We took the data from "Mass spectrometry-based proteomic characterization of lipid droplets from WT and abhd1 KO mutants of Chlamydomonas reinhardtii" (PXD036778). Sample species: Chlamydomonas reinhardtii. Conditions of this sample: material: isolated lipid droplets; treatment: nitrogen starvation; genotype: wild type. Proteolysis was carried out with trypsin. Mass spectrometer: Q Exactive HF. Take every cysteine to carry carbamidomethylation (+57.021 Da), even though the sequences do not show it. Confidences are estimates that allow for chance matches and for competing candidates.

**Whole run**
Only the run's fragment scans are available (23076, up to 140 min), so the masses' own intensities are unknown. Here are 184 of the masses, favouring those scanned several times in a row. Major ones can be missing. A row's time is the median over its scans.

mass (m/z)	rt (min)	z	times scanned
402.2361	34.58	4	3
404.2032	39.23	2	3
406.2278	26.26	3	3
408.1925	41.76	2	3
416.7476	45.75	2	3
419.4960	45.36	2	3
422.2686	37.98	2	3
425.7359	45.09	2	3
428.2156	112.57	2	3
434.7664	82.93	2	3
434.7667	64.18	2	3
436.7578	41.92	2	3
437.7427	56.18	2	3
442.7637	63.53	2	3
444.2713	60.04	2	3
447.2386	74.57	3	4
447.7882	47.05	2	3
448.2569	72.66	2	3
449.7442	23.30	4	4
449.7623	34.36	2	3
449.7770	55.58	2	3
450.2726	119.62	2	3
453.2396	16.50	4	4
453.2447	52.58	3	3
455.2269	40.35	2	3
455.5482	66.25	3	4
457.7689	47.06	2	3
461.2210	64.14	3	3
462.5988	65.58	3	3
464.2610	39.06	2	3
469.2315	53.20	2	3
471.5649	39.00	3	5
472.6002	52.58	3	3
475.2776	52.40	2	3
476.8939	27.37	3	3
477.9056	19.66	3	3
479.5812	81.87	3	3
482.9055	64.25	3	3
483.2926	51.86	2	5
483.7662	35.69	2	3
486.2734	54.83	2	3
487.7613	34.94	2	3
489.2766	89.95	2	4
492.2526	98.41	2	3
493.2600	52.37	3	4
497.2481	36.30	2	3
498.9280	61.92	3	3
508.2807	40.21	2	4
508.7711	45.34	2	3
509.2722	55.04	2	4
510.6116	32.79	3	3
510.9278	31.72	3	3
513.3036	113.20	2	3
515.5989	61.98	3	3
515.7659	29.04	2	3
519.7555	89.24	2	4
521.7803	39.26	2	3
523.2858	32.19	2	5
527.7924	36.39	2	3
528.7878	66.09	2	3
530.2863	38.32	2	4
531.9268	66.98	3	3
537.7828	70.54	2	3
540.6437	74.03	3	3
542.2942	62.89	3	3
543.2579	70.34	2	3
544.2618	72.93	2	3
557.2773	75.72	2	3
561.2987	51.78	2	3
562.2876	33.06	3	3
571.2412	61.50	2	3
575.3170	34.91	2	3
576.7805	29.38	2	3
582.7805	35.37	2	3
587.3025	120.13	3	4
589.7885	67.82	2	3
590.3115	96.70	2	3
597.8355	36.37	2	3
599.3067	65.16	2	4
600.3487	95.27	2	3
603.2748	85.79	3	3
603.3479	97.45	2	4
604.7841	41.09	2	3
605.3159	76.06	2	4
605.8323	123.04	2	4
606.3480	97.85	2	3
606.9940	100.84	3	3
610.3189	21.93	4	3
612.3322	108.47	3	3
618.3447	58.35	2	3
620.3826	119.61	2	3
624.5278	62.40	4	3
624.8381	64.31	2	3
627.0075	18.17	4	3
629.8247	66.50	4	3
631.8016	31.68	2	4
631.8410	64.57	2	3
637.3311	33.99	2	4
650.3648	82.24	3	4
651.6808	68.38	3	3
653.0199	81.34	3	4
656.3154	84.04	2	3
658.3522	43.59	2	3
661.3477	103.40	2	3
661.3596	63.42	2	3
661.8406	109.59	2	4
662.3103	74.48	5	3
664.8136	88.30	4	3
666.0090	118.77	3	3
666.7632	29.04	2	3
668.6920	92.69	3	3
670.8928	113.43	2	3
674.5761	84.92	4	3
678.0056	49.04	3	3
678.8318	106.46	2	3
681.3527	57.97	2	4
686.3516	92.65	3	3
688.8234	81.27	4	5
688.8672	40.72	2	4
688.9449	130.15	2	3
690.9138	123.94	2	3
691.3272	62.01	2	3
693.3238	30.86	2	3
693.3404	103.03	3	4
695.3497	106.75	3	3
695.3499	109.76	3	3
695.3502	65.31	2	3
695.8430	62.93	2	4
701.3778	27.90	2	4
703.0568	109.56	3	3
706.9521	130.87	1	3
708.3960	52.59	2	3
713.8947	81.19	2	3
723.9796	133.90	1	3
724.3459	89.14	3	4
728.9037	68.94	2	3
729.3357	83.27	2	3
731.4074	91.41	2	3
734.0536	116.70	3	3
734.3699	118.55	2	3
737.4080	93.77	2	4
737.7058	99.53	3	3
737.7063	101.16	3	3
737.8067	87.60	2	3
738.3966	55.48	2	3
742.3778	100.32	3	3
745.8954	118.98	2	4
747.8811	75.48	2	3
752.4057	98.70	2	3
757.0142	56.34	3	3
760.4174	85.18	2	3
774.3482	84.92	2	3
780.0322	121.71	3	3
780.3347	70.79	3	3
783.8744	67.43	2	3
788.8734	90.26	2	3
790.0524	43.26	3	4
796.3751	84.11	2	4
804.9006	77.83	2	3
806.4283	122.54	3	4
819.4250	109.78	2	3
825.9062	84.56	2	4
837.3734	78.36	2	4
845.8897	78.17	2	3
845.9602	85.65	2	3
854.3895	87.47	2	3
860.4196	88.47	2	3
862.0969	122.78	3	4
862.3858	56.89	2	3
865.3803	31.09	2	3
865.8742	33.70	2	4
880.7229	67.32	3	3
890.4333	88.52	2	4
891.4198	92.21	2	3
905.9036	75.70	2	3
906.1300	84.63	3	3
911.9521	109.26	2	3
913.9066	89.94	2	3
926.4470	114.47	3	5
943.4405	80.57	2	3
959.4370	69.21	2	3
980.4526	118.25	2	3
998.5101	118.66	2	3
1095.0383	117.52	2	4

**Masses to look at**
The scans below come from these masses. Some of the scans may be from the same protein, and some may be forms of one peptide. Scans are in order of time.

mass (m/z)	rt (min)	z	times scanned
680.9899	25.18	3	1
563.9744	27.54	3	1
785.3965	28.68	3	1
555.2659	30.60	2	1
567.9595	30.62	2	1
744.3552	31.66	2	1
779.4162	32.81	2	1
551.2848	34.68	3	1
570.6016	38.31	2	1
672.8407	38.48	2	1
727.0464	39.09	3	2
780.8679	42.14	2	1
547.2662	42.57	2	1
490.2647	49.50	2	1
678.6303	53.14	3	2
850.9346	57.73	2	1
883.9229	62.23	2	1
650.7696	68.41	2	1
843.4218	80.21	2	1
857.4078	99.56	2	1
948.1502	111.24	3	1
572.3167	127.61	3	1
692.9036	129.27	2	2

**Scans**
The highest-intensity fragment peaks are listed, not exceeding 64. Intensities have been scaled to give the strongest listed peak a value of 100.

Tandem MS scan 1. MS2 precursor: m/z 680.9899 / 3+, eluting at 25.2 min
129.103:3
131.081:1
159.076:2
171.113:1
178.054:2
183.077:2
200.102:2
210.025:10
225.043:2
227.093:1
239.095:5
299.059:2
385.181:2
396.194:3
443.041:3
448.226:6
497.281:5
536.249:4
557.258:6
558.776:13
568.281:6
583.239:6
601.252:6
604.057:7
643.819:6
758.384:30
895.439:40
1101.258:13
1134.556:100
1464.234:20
Rank 1: ASSDVSATTSPAAHSSSPGAPR
Match probability: 60%
Protein: Uncharacterized protein (CHLRE_18g749197v5, A0A2K3CNI9), if the peptide is right
Peak identities:
1134.556	y12
895.439	y9
758.384	y8
558.776	y12-H2O(2+)
448.226	y9(2+)
497.281	y5
159.076	b2
131.081	a2

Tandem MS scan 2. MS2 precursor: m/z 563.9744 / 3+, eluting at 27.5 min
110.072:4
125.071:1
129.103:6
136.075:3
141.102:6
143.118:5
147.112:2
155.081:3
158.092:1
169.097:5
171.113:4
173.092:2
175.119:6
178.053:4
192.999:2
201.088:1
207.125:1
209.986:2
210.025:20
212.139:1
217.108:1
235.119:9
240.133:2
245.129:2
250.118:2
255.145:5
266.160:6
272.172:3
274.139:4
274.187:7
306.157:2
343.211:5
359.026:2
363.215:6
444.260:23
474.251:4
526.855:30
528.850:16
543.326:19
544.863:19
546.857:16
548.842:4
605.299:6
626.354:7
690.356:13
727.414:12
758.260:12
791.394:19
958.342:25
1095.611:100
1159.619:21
Rank 1: APPHKPAVTTM[+15.9949]VTAPR
Match probability: 99%
Protein: ABC transporter domain-containing protein (CHLRE_14g618400v5, A0A2K3CXR7)
Peak identities:
1095.611	y11-CH4SO
444.260	y4
1159.619	y11
791.394	y7
543.326	y5
690.356	y6
727.414	y7-CH4SO
266.160	b5(2+)
363.215	internal PHK
141.102	a2
175.119	y1
255.145	y2-NH3
169.097	b2
343.211	y3
110.072	imm H
272.172	y2
158.092	y1-NH3

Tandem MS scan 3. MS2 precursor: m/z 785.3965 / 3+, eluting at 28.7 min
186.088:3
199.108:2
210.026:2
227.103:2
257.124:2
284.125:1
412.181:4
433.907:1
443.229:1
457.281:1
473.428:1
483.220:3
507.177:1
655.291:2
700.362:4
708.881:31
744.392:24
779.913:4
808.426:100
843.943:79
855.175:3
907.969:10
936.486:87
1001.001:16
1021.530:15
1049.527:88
Rank 1: ANAPEGQAGAAPAARPGGAPAAGGGGPR
Match probability: 90%
Protein: ER membrane protein complex subunit 10 (CHLRE_14g618950v5, A0A2K3CXT6)
Peak identities:
808.426	y20(2+)
1049.527	y25(2+)
936.486	y23(2+)
843.943	y21(2+)
708.881	y17(2+)
744.392	y18(2+)
1001.001	y24(2+)
1021.530	y13
907.969	y22(2+)
412.181	internal NAPE
700.362	y17-NH3(2+)
779.913	y19(2+)
186.088	b2
483.220	b5
227.103	internal PE
257.124	b3
199.108	internal PE-CO
284.125	internal PEG
443.229	y5

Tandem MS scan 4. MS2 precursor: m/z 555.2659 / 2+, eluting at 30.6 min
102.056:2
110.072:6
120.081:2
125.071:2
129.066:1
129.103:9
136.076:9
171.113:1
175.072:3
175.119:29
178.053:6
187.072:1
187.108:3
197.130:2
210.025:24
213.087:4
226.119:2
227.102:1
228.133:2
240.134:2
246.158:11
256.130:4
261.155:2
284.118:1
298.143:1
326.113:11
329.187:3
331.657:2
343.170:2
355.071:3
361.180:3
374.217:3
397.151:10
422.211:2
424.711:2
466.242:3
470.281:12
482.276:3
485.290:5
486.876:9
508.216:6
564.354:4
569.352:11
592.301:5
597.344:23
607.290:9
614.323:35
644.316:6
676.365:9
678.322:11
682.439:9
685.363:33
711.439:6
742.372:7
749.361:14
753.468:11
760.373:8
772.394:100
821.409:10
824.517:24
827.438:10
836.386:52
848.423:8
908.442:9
Rank 1: SSVSAAVM[+15.9949]DAR
Match probability: 99%
Protein: SEC7 domain-containing protein (CHLRE_09g390319v5, A0A2K3DE29)
Peak identities:
772.394	y8-CH4SO
836.386	y8
614.323	y6-CH4SO
685.363	y7-CH4SO
175.119	y1
749.361	b8
678.322	y6
246.158	y2
607.290	y5
508.216	y4
256.130	b3-H2O
361.180	y3
175.072	b2
343.170	y3-H2O

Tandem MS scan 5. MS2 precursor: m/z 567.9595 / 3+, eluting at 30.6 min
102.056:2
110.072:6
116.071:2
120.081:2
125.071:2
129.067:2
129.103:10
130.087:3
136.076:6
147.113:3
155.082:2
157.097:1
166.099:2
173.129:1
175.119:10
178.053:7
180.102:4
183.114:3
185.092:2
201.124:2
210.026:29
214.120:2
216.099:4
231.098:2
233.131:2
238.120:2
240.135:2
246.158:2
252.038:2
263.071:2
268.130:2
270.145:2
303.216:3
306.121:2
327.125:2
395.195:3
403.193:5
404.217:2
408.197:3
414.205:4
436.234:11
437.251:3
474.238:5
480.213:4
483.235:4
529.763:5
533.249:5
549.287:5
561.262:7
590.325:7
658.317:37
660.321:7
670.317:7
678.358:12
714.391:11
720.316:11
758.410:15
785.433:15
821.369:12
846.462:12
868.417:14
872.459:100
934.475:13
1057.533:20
Rank 1: AGSELSVNASANAPEKR picked at isotope +1
Match probability: 99%
Protein: Protein kinase domain-containing protein (CHLRE_10g436100v5, A0A2K3DA80)
Peak identities:
872.459	y8
1057.533	y10
785.433	y7
714.391	y6
175.119	y1
216.099	b3
303.216	y2
129.067	b2
327.125	b4-H2O
102.056	imm E

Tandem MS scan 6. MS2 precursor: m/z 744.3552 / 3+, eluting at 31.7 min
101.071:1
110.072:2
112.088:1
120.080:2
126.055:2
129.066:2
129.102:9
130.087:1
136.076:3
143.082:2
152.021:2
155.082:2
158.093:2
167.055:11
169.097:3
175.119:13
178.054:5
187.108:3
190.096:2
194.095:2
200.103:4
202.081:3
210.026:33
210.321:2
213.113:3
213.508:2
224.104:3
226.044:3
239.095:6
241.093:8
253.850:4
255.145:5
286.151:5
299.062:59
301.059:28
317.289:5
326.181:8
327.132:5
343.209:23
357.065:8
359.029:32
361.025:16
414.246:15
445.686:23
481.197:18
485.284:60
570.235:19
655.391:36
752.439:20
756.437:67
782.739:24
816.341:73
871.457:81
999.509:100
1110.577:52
Rank 1: M[+15.9949]NKDEAAGGAAAQQDTGIAAPAR picked at isotope +1
Match probability: 90%
Protein: SEC7 domain-containing protein (CHLRE_09g390319v5, A0A2K3DE29)
Peak identities:
999.509	y10
871.457	y9
756.437	y8
485.284	y5
655.391	y7
445.686	b9(2+)
343.209	y3
414.246	y4
175.119	y1
326.181	y3-NH3
200.103	internal AQ
169.097	internal AP
129.066	internal AG
143.082	internal AA
158.093	y1-NH3
112.088	imm R-NH3
101.071	imm Q

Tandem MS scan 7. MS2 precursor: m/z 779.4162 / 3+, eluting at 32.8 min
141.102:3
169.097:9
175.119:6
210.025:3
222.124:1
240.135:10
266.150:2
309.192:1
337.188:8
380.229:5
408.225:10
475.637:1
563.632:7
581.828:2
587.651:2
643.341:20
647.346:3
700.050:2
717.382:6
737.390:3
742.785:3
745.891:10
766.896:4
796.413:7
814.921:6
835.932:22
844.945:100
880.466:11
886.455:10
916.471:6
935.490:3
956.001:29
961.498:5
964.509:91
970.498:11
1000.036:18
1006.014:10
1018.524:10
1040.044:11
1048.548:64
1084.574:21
Rank 1: APAPAPAAPTGPSSPTPGPRPERR picked at isotope +1
Match probability: 90%
Protein: dihydrolipoyllysine-residue succinyltransferase (CHLRE_07g343700v5, A8ITS8)
Peak identities:
844.945	y16(2+)
964.509	y19(2+)
1048.548	y21(2+)
956.001	y19-NH3(2+)
835.932	y16-H2O(2+)
1000.036	y20(2+)
880.466	y17(2+)
1040.044	y21-NH3(2+)
408.225	b5
745.891	y14(2+)
240.135	b3
169.097	b2
337.188	b4
796.413	y15(2+)
717.382	y13(2+)
175.119	y1
380.229	a5
647.346	b8
141.102	a2
737.390	y14-NH3(2+)
266.150	internal PAP
581.828	y10(2+)
222.124	b3-H2O
309.192	a4

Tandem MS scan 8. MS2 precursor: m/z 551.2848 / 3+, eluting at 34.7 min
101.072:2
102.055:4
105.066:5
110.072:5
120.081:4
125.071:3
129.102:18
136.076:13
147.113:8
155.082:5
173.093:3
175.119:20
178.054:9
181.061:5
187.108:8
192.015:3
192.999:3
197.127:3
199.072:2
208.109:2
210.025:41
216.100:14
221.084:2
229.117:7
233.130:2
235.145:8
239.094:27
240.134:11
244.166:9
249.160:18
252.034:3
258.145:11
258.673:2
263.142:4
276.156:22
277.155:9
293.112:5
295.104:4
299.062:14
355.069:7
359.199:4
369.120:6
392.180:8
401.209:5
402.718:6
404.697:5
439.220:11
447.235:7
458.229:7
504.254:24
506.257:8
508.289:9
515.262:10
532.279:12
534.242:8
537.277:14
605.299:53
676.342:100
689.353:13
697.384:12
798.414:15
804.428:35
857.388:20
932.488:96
Rank 1: SQYVELQKATGGQSR
Match probability: 99%
Protein: AB hydrolase-1 domain-containing protein (CHLRE_11g481250v5, A0A2K3D8Q3)
Peak identities:
676.342	y7
932.488	y9
605.299	y6
804.428	y8
504.254	y5
175.119	y1
216.100	b2
136.076	imm Y
515.262	b9-H2O(2+)
392.180	internal YVE
458.229	y9-NH3(2+)
447.235	y4
229.117	internal VE
402.718	y8(2+)
155.082	internal AT-H2O
102.055	imm E
173.093	internal AT
101.072	imm Q
199.072	b2-NH3

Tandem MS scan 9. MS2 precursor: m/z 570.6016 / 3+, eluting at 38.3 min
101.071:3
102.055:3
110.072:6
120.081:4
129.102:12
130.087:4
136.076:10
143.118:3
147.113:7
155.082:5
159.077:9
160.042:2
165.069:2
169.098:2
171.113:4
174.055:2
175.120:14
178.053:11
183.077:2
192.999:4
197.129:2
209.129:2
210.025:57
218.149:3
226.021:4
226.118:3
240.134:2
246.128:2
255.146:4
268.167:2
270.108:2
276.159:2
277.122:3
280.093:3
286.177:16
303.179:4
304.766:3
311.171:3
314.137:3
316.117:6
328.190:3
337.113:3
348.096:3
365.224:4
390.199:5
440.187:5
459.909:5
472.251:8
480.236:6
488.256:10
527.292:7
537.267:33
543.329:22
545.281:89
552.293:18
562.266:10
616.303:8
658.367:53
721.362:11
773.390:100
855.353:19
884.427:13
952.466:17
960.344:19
Rank 1: no reliable match

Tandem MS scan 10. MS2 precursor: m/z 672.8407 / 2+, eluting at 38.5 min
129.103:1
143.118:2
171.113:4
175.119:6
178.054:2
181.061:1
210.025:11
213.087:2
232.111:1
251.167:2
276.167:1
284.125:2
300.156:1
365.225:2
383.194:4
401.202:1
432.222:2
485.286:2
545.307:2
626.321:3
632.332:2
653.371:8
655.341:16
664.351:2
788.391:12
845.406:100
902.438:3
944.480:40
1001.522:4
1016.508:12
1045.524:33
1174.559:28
Rank 1: VAETVGDQLQER
Match probability: 99%
Protein: SEC7 domain-containing protein (CHLRE_09g390319v5, A0A2K3DE29)
Peak identities:
845.406	y7
944.480	y8
1045.524	y9
1174.559	y10
655.341	y5-H2O
788.391	y6
175.119	y1
383.194	b4-H2O
171.113	b2
545.307	y4
143.118	a2
432.222	y3
300.156	b3
401.202	b4

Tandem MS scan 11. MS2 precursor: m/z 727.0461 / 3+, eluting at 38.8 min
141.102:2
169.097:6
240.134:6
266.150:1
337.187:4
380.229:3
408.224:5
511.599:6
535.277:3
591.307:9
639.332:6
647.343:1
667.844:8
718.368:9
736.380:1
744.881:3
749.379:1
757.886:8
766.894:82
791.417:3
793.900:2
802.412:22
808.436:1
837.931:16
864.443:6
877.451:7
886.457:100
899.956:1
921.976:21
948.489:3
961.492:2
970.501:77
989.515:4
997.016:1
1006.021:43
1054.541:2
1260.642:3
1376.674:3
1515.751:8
Rank 1: APAPAPAAPTGPSSPTPGPRPER
Match probability: 99%
Protein: dihydrolipoyllysine-residue succinyltransferase (CHLRE_07g343700v5, A8ITS8)
Peak identities:
886.457	y18(2+)
766.894	y15(2+)
970.501	y20(2+)
1006.021	y21(2+)
802.412	y16(2+)
921.976	y19(2+)
837.931	y17(2+)
718.368	y14(2+)
1515.751	y15-NH3
667.844	y13(2+)
757.886	y15-H2O(2+)
877.451	y18-H2O(2+)
639.332	y12(2+)
240.134	b3
169.097	b2
408.224	b5
337.187	b4
989.515	y9-NH3
380.229	a5
791.417	y7-NH3
1260.642	y12-NH3
141.102	a2
961.492	y20-H2O(2+)
1054.541	y22(2+)
793.900	y16-NH3(2+)
997.016	y21-H2O(2+)
266.150	internal PAP
808.436	y7

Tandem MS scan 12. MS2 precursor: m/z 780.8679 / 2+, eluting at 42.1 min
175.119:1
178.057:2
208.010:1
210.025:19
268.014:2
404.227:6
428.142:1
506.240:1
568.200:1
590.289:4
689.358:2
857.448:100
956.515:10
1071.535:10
Rank 1: ASEGGSDVPAVADAASR picked at isotope +1
Match probability: 90%
Protein: SEC7 domain-containing protein (CHLRE_09g390319v5, A0A2K3DE29)
Peak identities:
857.448	y9
1071.535	y11
956.515	y10
404.227	y4
590.289	y6
689.358	y7
175.119	y1

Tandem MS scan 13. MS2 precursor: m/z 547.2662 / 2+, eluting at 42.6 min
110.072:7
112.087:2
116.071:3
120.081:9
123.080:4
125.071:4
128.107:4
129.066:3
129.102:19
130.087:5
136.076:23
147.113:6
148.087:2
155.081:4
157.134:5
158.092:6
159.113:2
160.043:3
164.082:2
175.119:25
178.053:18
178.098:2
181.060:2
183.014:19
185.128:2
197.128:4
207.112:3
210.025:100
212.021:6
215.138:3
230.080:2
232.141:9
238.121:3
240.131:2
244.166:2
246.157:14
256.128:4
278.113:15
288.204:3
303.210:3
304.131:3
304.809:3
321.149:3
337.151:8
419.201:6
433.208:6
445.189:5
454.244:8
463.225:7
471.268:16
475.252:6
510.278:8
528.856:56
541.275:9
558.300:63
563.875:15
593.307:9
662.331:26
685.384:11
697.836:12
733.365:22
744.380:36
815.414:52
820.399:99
Compared with scan 4, the neutral mass is about 16.00 Da lighter. The peaks in common include that scan's y1 and y2. Moved by the same mass: scan 4's y6 to 662.331, y8 to 820.399.
Rank 1: SSVSAAVMDAR
Match probability: 95%
Protein: SEC7 domain-containing protein (CHLRE_09g390319v5, A0A2K3DE29)
Peak identities:
820.399	y8
662.331	y6
175.119	y1
246.157	y2
158.092	y1-NH3
256.128	b3-H2O
112.087	imm R-NH3

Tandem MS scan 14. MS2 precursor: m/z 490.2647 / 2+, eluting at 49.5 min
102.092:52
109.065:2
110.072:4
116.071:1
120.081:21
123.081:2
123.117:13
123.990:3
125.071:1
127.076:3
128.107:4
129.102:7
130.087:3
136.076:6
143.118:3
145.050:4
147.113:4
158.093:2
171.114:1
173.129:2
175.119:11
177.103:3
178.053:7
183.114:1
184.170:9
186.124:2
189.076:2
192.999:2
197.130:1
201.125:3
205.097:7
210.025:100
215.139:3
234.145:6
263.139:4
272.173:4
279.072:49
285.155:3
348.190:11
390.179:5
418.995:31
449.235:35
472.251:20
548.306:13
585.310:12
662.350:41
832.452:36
Rank 1: FGLNVTNSK
Match probability: 99%
Protein: EF-hand domain-containing protein (CHLRE_02g108900v5, A8I3M2)
Peak identities:
662.350	y6
832.452	y8
449.235	y4
120.081	imm F
548.306	y5
348.190	y3
129.102	y1-H2O
205.097	b2
234.145	y2
147.113	y1
177.103	a2
130.087	y1-NH3
285.155	internal GLN

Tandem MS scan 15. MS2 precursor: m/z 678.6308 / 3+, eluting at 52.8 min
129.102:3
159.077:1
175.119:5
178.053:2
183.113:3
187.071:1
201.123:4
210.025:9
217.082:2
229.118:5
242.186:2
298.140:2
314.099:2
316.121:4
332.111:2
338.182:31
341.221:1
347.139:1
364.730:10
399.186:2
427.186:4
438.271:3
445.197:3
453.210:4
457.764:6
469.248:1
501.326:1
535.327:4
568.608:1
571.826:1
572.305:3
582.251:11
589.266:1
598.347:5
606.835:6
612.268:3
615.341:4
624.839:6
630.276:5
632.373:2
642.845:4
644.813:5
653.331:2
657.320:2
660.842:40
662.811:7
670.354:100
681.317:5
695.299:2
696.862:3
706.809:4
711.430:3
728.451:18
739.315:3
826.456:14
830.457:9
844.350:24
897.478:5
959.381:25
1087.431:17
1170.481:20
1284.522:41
Rank 1: LDSELKNM[+15.9949]QDM[+31.9898]VEDYR
Match probability: 90%
Protein: Keratin, type II cytoskeletal 1 (KRT1, P04264, Homo sapiens) (or a close relative), a common contaminant
Peak identities:
1284.522	y10-CH4SO
338.182	y2
959.381	y7
844.350	y6
1087.431	y8
582.251	y4
229.118	b2
681.317	y5
175.119	y1
201.123	a2
453.210	y3
427.186	b4-H2O
445.197	b4
314.099	internal DSE-H2O
332.111	internal DSE
298.140	b3-H2O

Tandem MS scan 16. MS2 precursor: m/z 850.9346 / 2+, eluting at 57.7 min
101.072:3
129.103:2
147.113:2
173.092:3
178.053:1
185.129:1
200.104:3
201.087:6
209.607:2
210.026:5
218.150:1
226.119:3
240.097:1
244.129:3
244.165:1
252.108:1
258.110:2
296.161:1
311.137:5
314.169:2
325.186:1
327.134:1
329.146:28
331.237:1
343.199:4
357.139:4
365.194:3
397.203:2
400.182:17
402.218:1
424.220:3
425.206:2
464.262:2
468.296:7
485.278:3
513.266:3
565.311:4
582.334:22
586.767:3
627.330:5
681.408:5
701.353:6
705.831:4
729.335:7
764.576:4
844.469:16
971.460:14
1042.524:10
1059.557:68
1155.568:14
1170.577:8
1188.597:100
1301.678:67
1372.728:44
Rank 1: AEQALESQYVNHLAK
Match probability: 99%
Protein: HVA22-like protein (CHLRE_03g177500v5, A8IDS5)
Peak identities:
1188.597	y10
1059.557	y9
1301.678	y11
1372.728	y12
329.146	b3
582.334	y5
400.182	b4
844.469	y7
1042.524	y9-NH3
1170.577	y10-H2O
729.335	b7
468.296	y4
201.087	b2
311.137	b3-H2O
681.408	y6
565.311	y5-NH3
200.104	internal QA
173.092	a2
365.194	internal NHL
513.266	b5
101.072	imm Q
129.103	y1-H2O
464.262	internal VNHL
258.110	internal EQ
314.169	internal ALE
147.113	y1
240.097	internal EQ-H2O
218.150	y2
331.237	y3
296.161	internal ALE-H2O
252.108	internal NH
185.129	internal AL

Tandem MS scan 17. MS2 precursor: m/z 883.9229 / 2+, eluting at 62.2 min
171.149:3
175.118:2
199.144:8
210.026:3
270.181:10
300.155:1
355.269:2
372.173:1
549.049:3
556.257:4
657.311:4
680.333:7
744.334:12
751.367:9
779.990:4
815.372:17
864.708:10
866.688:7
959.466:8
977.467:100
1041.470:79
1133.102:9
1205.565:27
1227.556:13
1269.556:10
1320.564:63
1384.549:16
Rank 1: VVAIDNNPEASTSFM[+15.9949]R
Match probability: 99%
Protein: SEC7 domain-containing protein (CHLRE_09g390319v5, A0A2K3DE29)
Peak identities:
977.467	y9-CH4SO
1041.470	y9
815.372	y7
744.334	y6
270.181	b3
1269.556	y11
199.144	b2
680.333	y6-CH4SO
657.311	y5
556.257	y4
171.149	a2
175.118	y1
300.155	internal AID

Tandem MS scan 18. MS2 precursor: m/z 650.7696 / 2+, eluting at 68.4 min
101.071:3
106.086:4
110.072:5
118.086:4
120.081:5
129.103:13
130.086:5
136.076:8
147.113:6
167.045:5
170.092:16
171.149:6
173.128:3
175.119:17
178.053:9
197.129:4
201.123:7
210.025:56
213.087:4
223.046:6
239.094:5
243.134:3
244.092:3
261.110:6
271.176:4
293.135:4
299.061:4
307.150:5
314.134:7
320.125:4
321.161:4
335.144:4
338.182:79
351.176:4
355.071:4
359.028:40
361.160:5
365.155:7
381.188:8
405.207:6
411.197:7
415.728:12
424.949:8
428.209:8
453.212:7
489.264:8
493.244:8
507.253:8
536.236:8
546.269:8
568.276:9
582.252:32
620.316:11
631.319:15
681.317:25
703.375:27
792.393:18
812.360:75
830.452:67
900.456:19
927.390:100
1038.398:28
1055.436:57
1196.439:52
Relative to scan 15, this peptide measures about 733.35 Da lighter. The peaks in common include that scan's y1, y2, y3, y4 and y5.
Rank 1: NMQDMVEDYR
Match probability: 99%
Protein: Keratin, type II cytoskeletal 1 (KRT1, P04264, Homo sapiens) (or a close relative), a common contaminant
Peak identities:
927.390	y7
338.182	y2
812.360	y6
1055.436	y8
582.252	y4
681.317	y5
175.119	y1
136.076	imm Y
453.212	y3
321.161	y2-NH3
244.092	internal QD
101.071	imm Q

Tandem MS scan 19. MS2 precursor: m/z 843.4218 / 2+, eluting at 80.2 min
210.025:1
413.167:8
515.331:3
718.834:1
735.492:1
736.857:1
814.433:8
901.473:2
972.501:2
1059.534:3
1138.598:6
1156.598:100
Rank 1: DDLSVPSASPSDVQIR
Match probability: 90%
Protein: Pherophorin domain-containing protein (CHLRE_02g077550v5, A8IA98)
Peak identities:
1156.598	y11
413.167	b4-H2O
814.433	y7
1138.598	y11-H2O
1059.534	y10
515.331	y4
901.473	y8
972.501	y9

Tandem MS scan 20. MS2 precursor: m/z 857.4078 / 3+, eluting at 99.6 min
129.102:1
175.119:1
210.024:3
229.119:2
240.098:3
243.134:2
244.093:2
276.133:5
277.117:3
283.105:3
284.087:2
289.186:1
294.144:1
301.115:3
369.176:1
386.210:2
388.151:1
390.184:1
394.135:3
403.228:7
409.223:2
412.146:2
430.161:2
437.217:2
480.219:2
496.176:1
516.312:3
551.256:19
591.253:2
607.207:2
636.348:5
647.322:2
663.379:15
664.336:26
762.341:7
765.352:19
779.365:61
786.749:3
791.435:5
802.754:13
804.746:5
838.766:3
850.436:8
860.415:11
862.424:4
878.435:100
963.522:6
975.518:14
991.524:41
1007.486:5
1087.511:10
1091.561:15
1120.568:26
Rank 1: unknown

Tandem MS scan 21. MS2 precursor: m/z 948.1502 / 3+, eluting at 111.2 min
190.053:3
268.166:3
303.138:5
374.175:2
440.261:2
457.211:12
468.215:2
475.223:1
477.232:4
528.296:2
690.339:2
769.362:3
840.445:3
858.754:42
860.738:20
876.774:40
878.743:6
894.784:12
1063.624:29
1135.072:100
Rank 1: [+42.0106]-M[+15.9949]LATVPATASQGLNVSRPAVLDDGSDAK
Match probability: 60%
Protein: AB hydrolase-1 domain-containing protein (CHLRE_11g481250v5, A0A2K3D8Q3), if the peptide is right
Peak identities:
1135.072	y23(2+)
457.211	b4-H2O
303.138	b2
477.232	y5
268.166	internal VPA
190.053	b1
374.175	b3
440.261	internal VSRP
475.223	b4

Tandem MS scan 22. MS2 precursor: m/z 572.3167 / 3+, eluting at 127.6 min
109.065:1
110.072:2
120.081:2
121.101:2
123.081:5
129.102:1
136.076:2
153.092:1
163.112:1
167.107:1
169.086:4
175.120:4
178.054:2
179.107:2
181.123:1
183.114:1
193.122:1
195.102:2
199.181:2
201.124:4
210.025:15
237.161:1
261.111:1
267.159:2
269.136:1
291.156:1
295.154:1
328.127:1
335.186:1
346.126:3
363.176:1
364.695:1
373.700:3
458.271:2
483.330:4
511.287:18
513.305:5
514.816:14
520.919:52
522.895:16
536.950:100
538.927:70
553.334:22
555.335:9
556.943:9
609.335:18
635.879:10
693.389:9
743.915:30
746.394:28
Rank 1: EVTDELLATLEAVRR
Match probability: 90%
Protein: AB hydrolase-1 domain-containing protein (CHLRE_11g481250v5, A0A2K3D8Q3)
Peak identities:
743.915	y13(2+)
514.816	y9(2+)
635.879	y11(2+)
693.389	y12(2+)
201.124	a2
175.120	y1
458.271	y8(2+)

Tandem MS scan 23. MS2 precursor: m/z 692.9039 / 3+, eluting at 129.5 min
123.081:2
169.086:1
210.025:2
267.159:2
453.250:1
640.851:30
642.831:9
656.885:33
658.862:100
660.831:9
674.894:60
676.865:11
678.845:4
Rank 1: unassigned

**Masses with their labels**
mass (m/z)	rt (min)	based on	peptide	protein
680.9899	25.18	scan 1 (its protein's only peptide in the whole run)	ASSDVSATTSPAAHSSSPGAPR (uncertain)	Uncharacterized protein (A0A2K3CNI9), if the peptide is right (rests on one peptide)
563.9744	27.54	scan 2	APPHKPAVTTM[+15.9949]VTAPR	ABC transporter domain-containing protein (A0A2K3CXR7)
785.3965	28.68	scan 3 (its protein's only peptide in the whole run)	ANAPEGQAGAAPAARPGGAPAAGGGGPR	ER membrane protein complex subunit 10 (A0A2K3CXT6) (rests on one peptide)
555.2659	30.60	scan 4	SSVSAAVM[+15.9949]DAR	SEC7 domain-containing protein (A0A2K3DE29)
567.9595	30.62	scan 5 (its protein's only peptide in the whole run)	AGSELSVNASANAPEKR picked at isotope +1	Protein kinase domain-containing protein (A0A2K3DA80) (rests on one peptide)
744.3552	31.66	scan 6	M[+15.9949]NKDEAAGGAAAQQDTGIAAPAR picked at isotope +1	SEC7 domain-containing protein (A0A2K3DE29)
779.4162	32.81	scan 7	APAPAPAAPTGPSSPTPGPRPERR picked at isotope +1	dihydrolipoyllysine-residue succinyltransferase (A8ITS8)
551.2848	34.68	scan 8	SQYVELQKATGGQSR	AB hydrolase-1 domain-containing protein (A0A2K3D8Q3)
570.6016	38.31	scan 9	unknown	-
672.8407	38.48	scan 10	VAETVGDQLQER	SEC7 domain-containing protein (A0A2K3DE29)
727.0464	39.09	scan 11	APAPAPAAPTGPSSPTPGPRPER	dihydrolipoyllysine-residue succinyltransferase (A8ITS8)
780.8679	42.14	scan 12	ASEGGSDVPAVADAASR picked at isotope +1	SEC7 domain-containing protein (A0A2K3DE29)
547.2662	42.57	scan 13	SSVSAAVMDAR	SEC7 domain-containing protein (A0A2K3DE29)
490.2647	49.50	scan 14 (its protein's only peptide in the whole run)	FGLNVTNSK	EF-hand domain-containing protein (A8I3M2) (rests on one peptide)
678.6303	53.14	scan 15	LDSELKNM[+15.9949]QDM[+31.9898]VEDYR	KRT1 of Homo sapiens (or a close relative), a contaminant
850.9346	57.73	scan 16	AEQALESQYVNHLAK	HVA22-like protein (A8IDS5)
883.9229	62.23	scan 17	VVAIDNNPEASTSFM[+15.9949]R	SEC7 domain-containing protein (A0A2K3DE29)
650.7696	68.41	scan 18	NMQDMVEDYR	KRT1 of Homo sapiens (or a close relative), a contaminant
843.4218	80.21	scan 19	DDLSVPSASPSDVQIR	Pherophorin domain-containing protein (A8IA98)
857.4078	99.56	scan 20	unknown	-
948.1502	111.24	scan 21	[+42.0106]-M[+15.9949]LATVPATASQGLNVSRPAVLDDGSDAK (uncertain)	AB hydrolase-1 domain-containing protein (A0A2K3D8Q3), if the peptide is right
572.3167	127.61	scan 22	EVTDELLATLEAVRR	AB hydrolase-1 domain-containing protein (A0A2K3D8Q3)
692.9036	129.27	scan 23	unknown	-

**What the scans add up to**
- Scans 4, 6, 10, 12, 13 and 17: 5 peptides of SEC7 domain-containing protein (CHLRE_09g390319v5, A0A2K3DE29). These scans cover residues 421-431, 529-545, 1052-1074, 1209-1220 and 1651-1666 of its 2380 residues.
- Scans 7 and 11: 2 peptides of dihydrolipoyllysine-residue succinyltransferase (CHLRE_07g343700v5, A8ITS8). These scans cover residues 200-223 of its 450 residues.
- Scans 8 and 22: 2 peptides of AB hydrolase-1 domain-containing protein (CHLRE_11g481250v5, A0A2K3D8Q3). These scans cover residues 248-262 and 336-350 of its 381 residues. Scan 21 may belong here too.
- Scans 15 and 18: 2 peptides of Keratin, type II cytoskeletal 1 (KRT1, P04264, Homo sapiens), a common contaminant. These scans cover residues 252-267 of its 644 residues.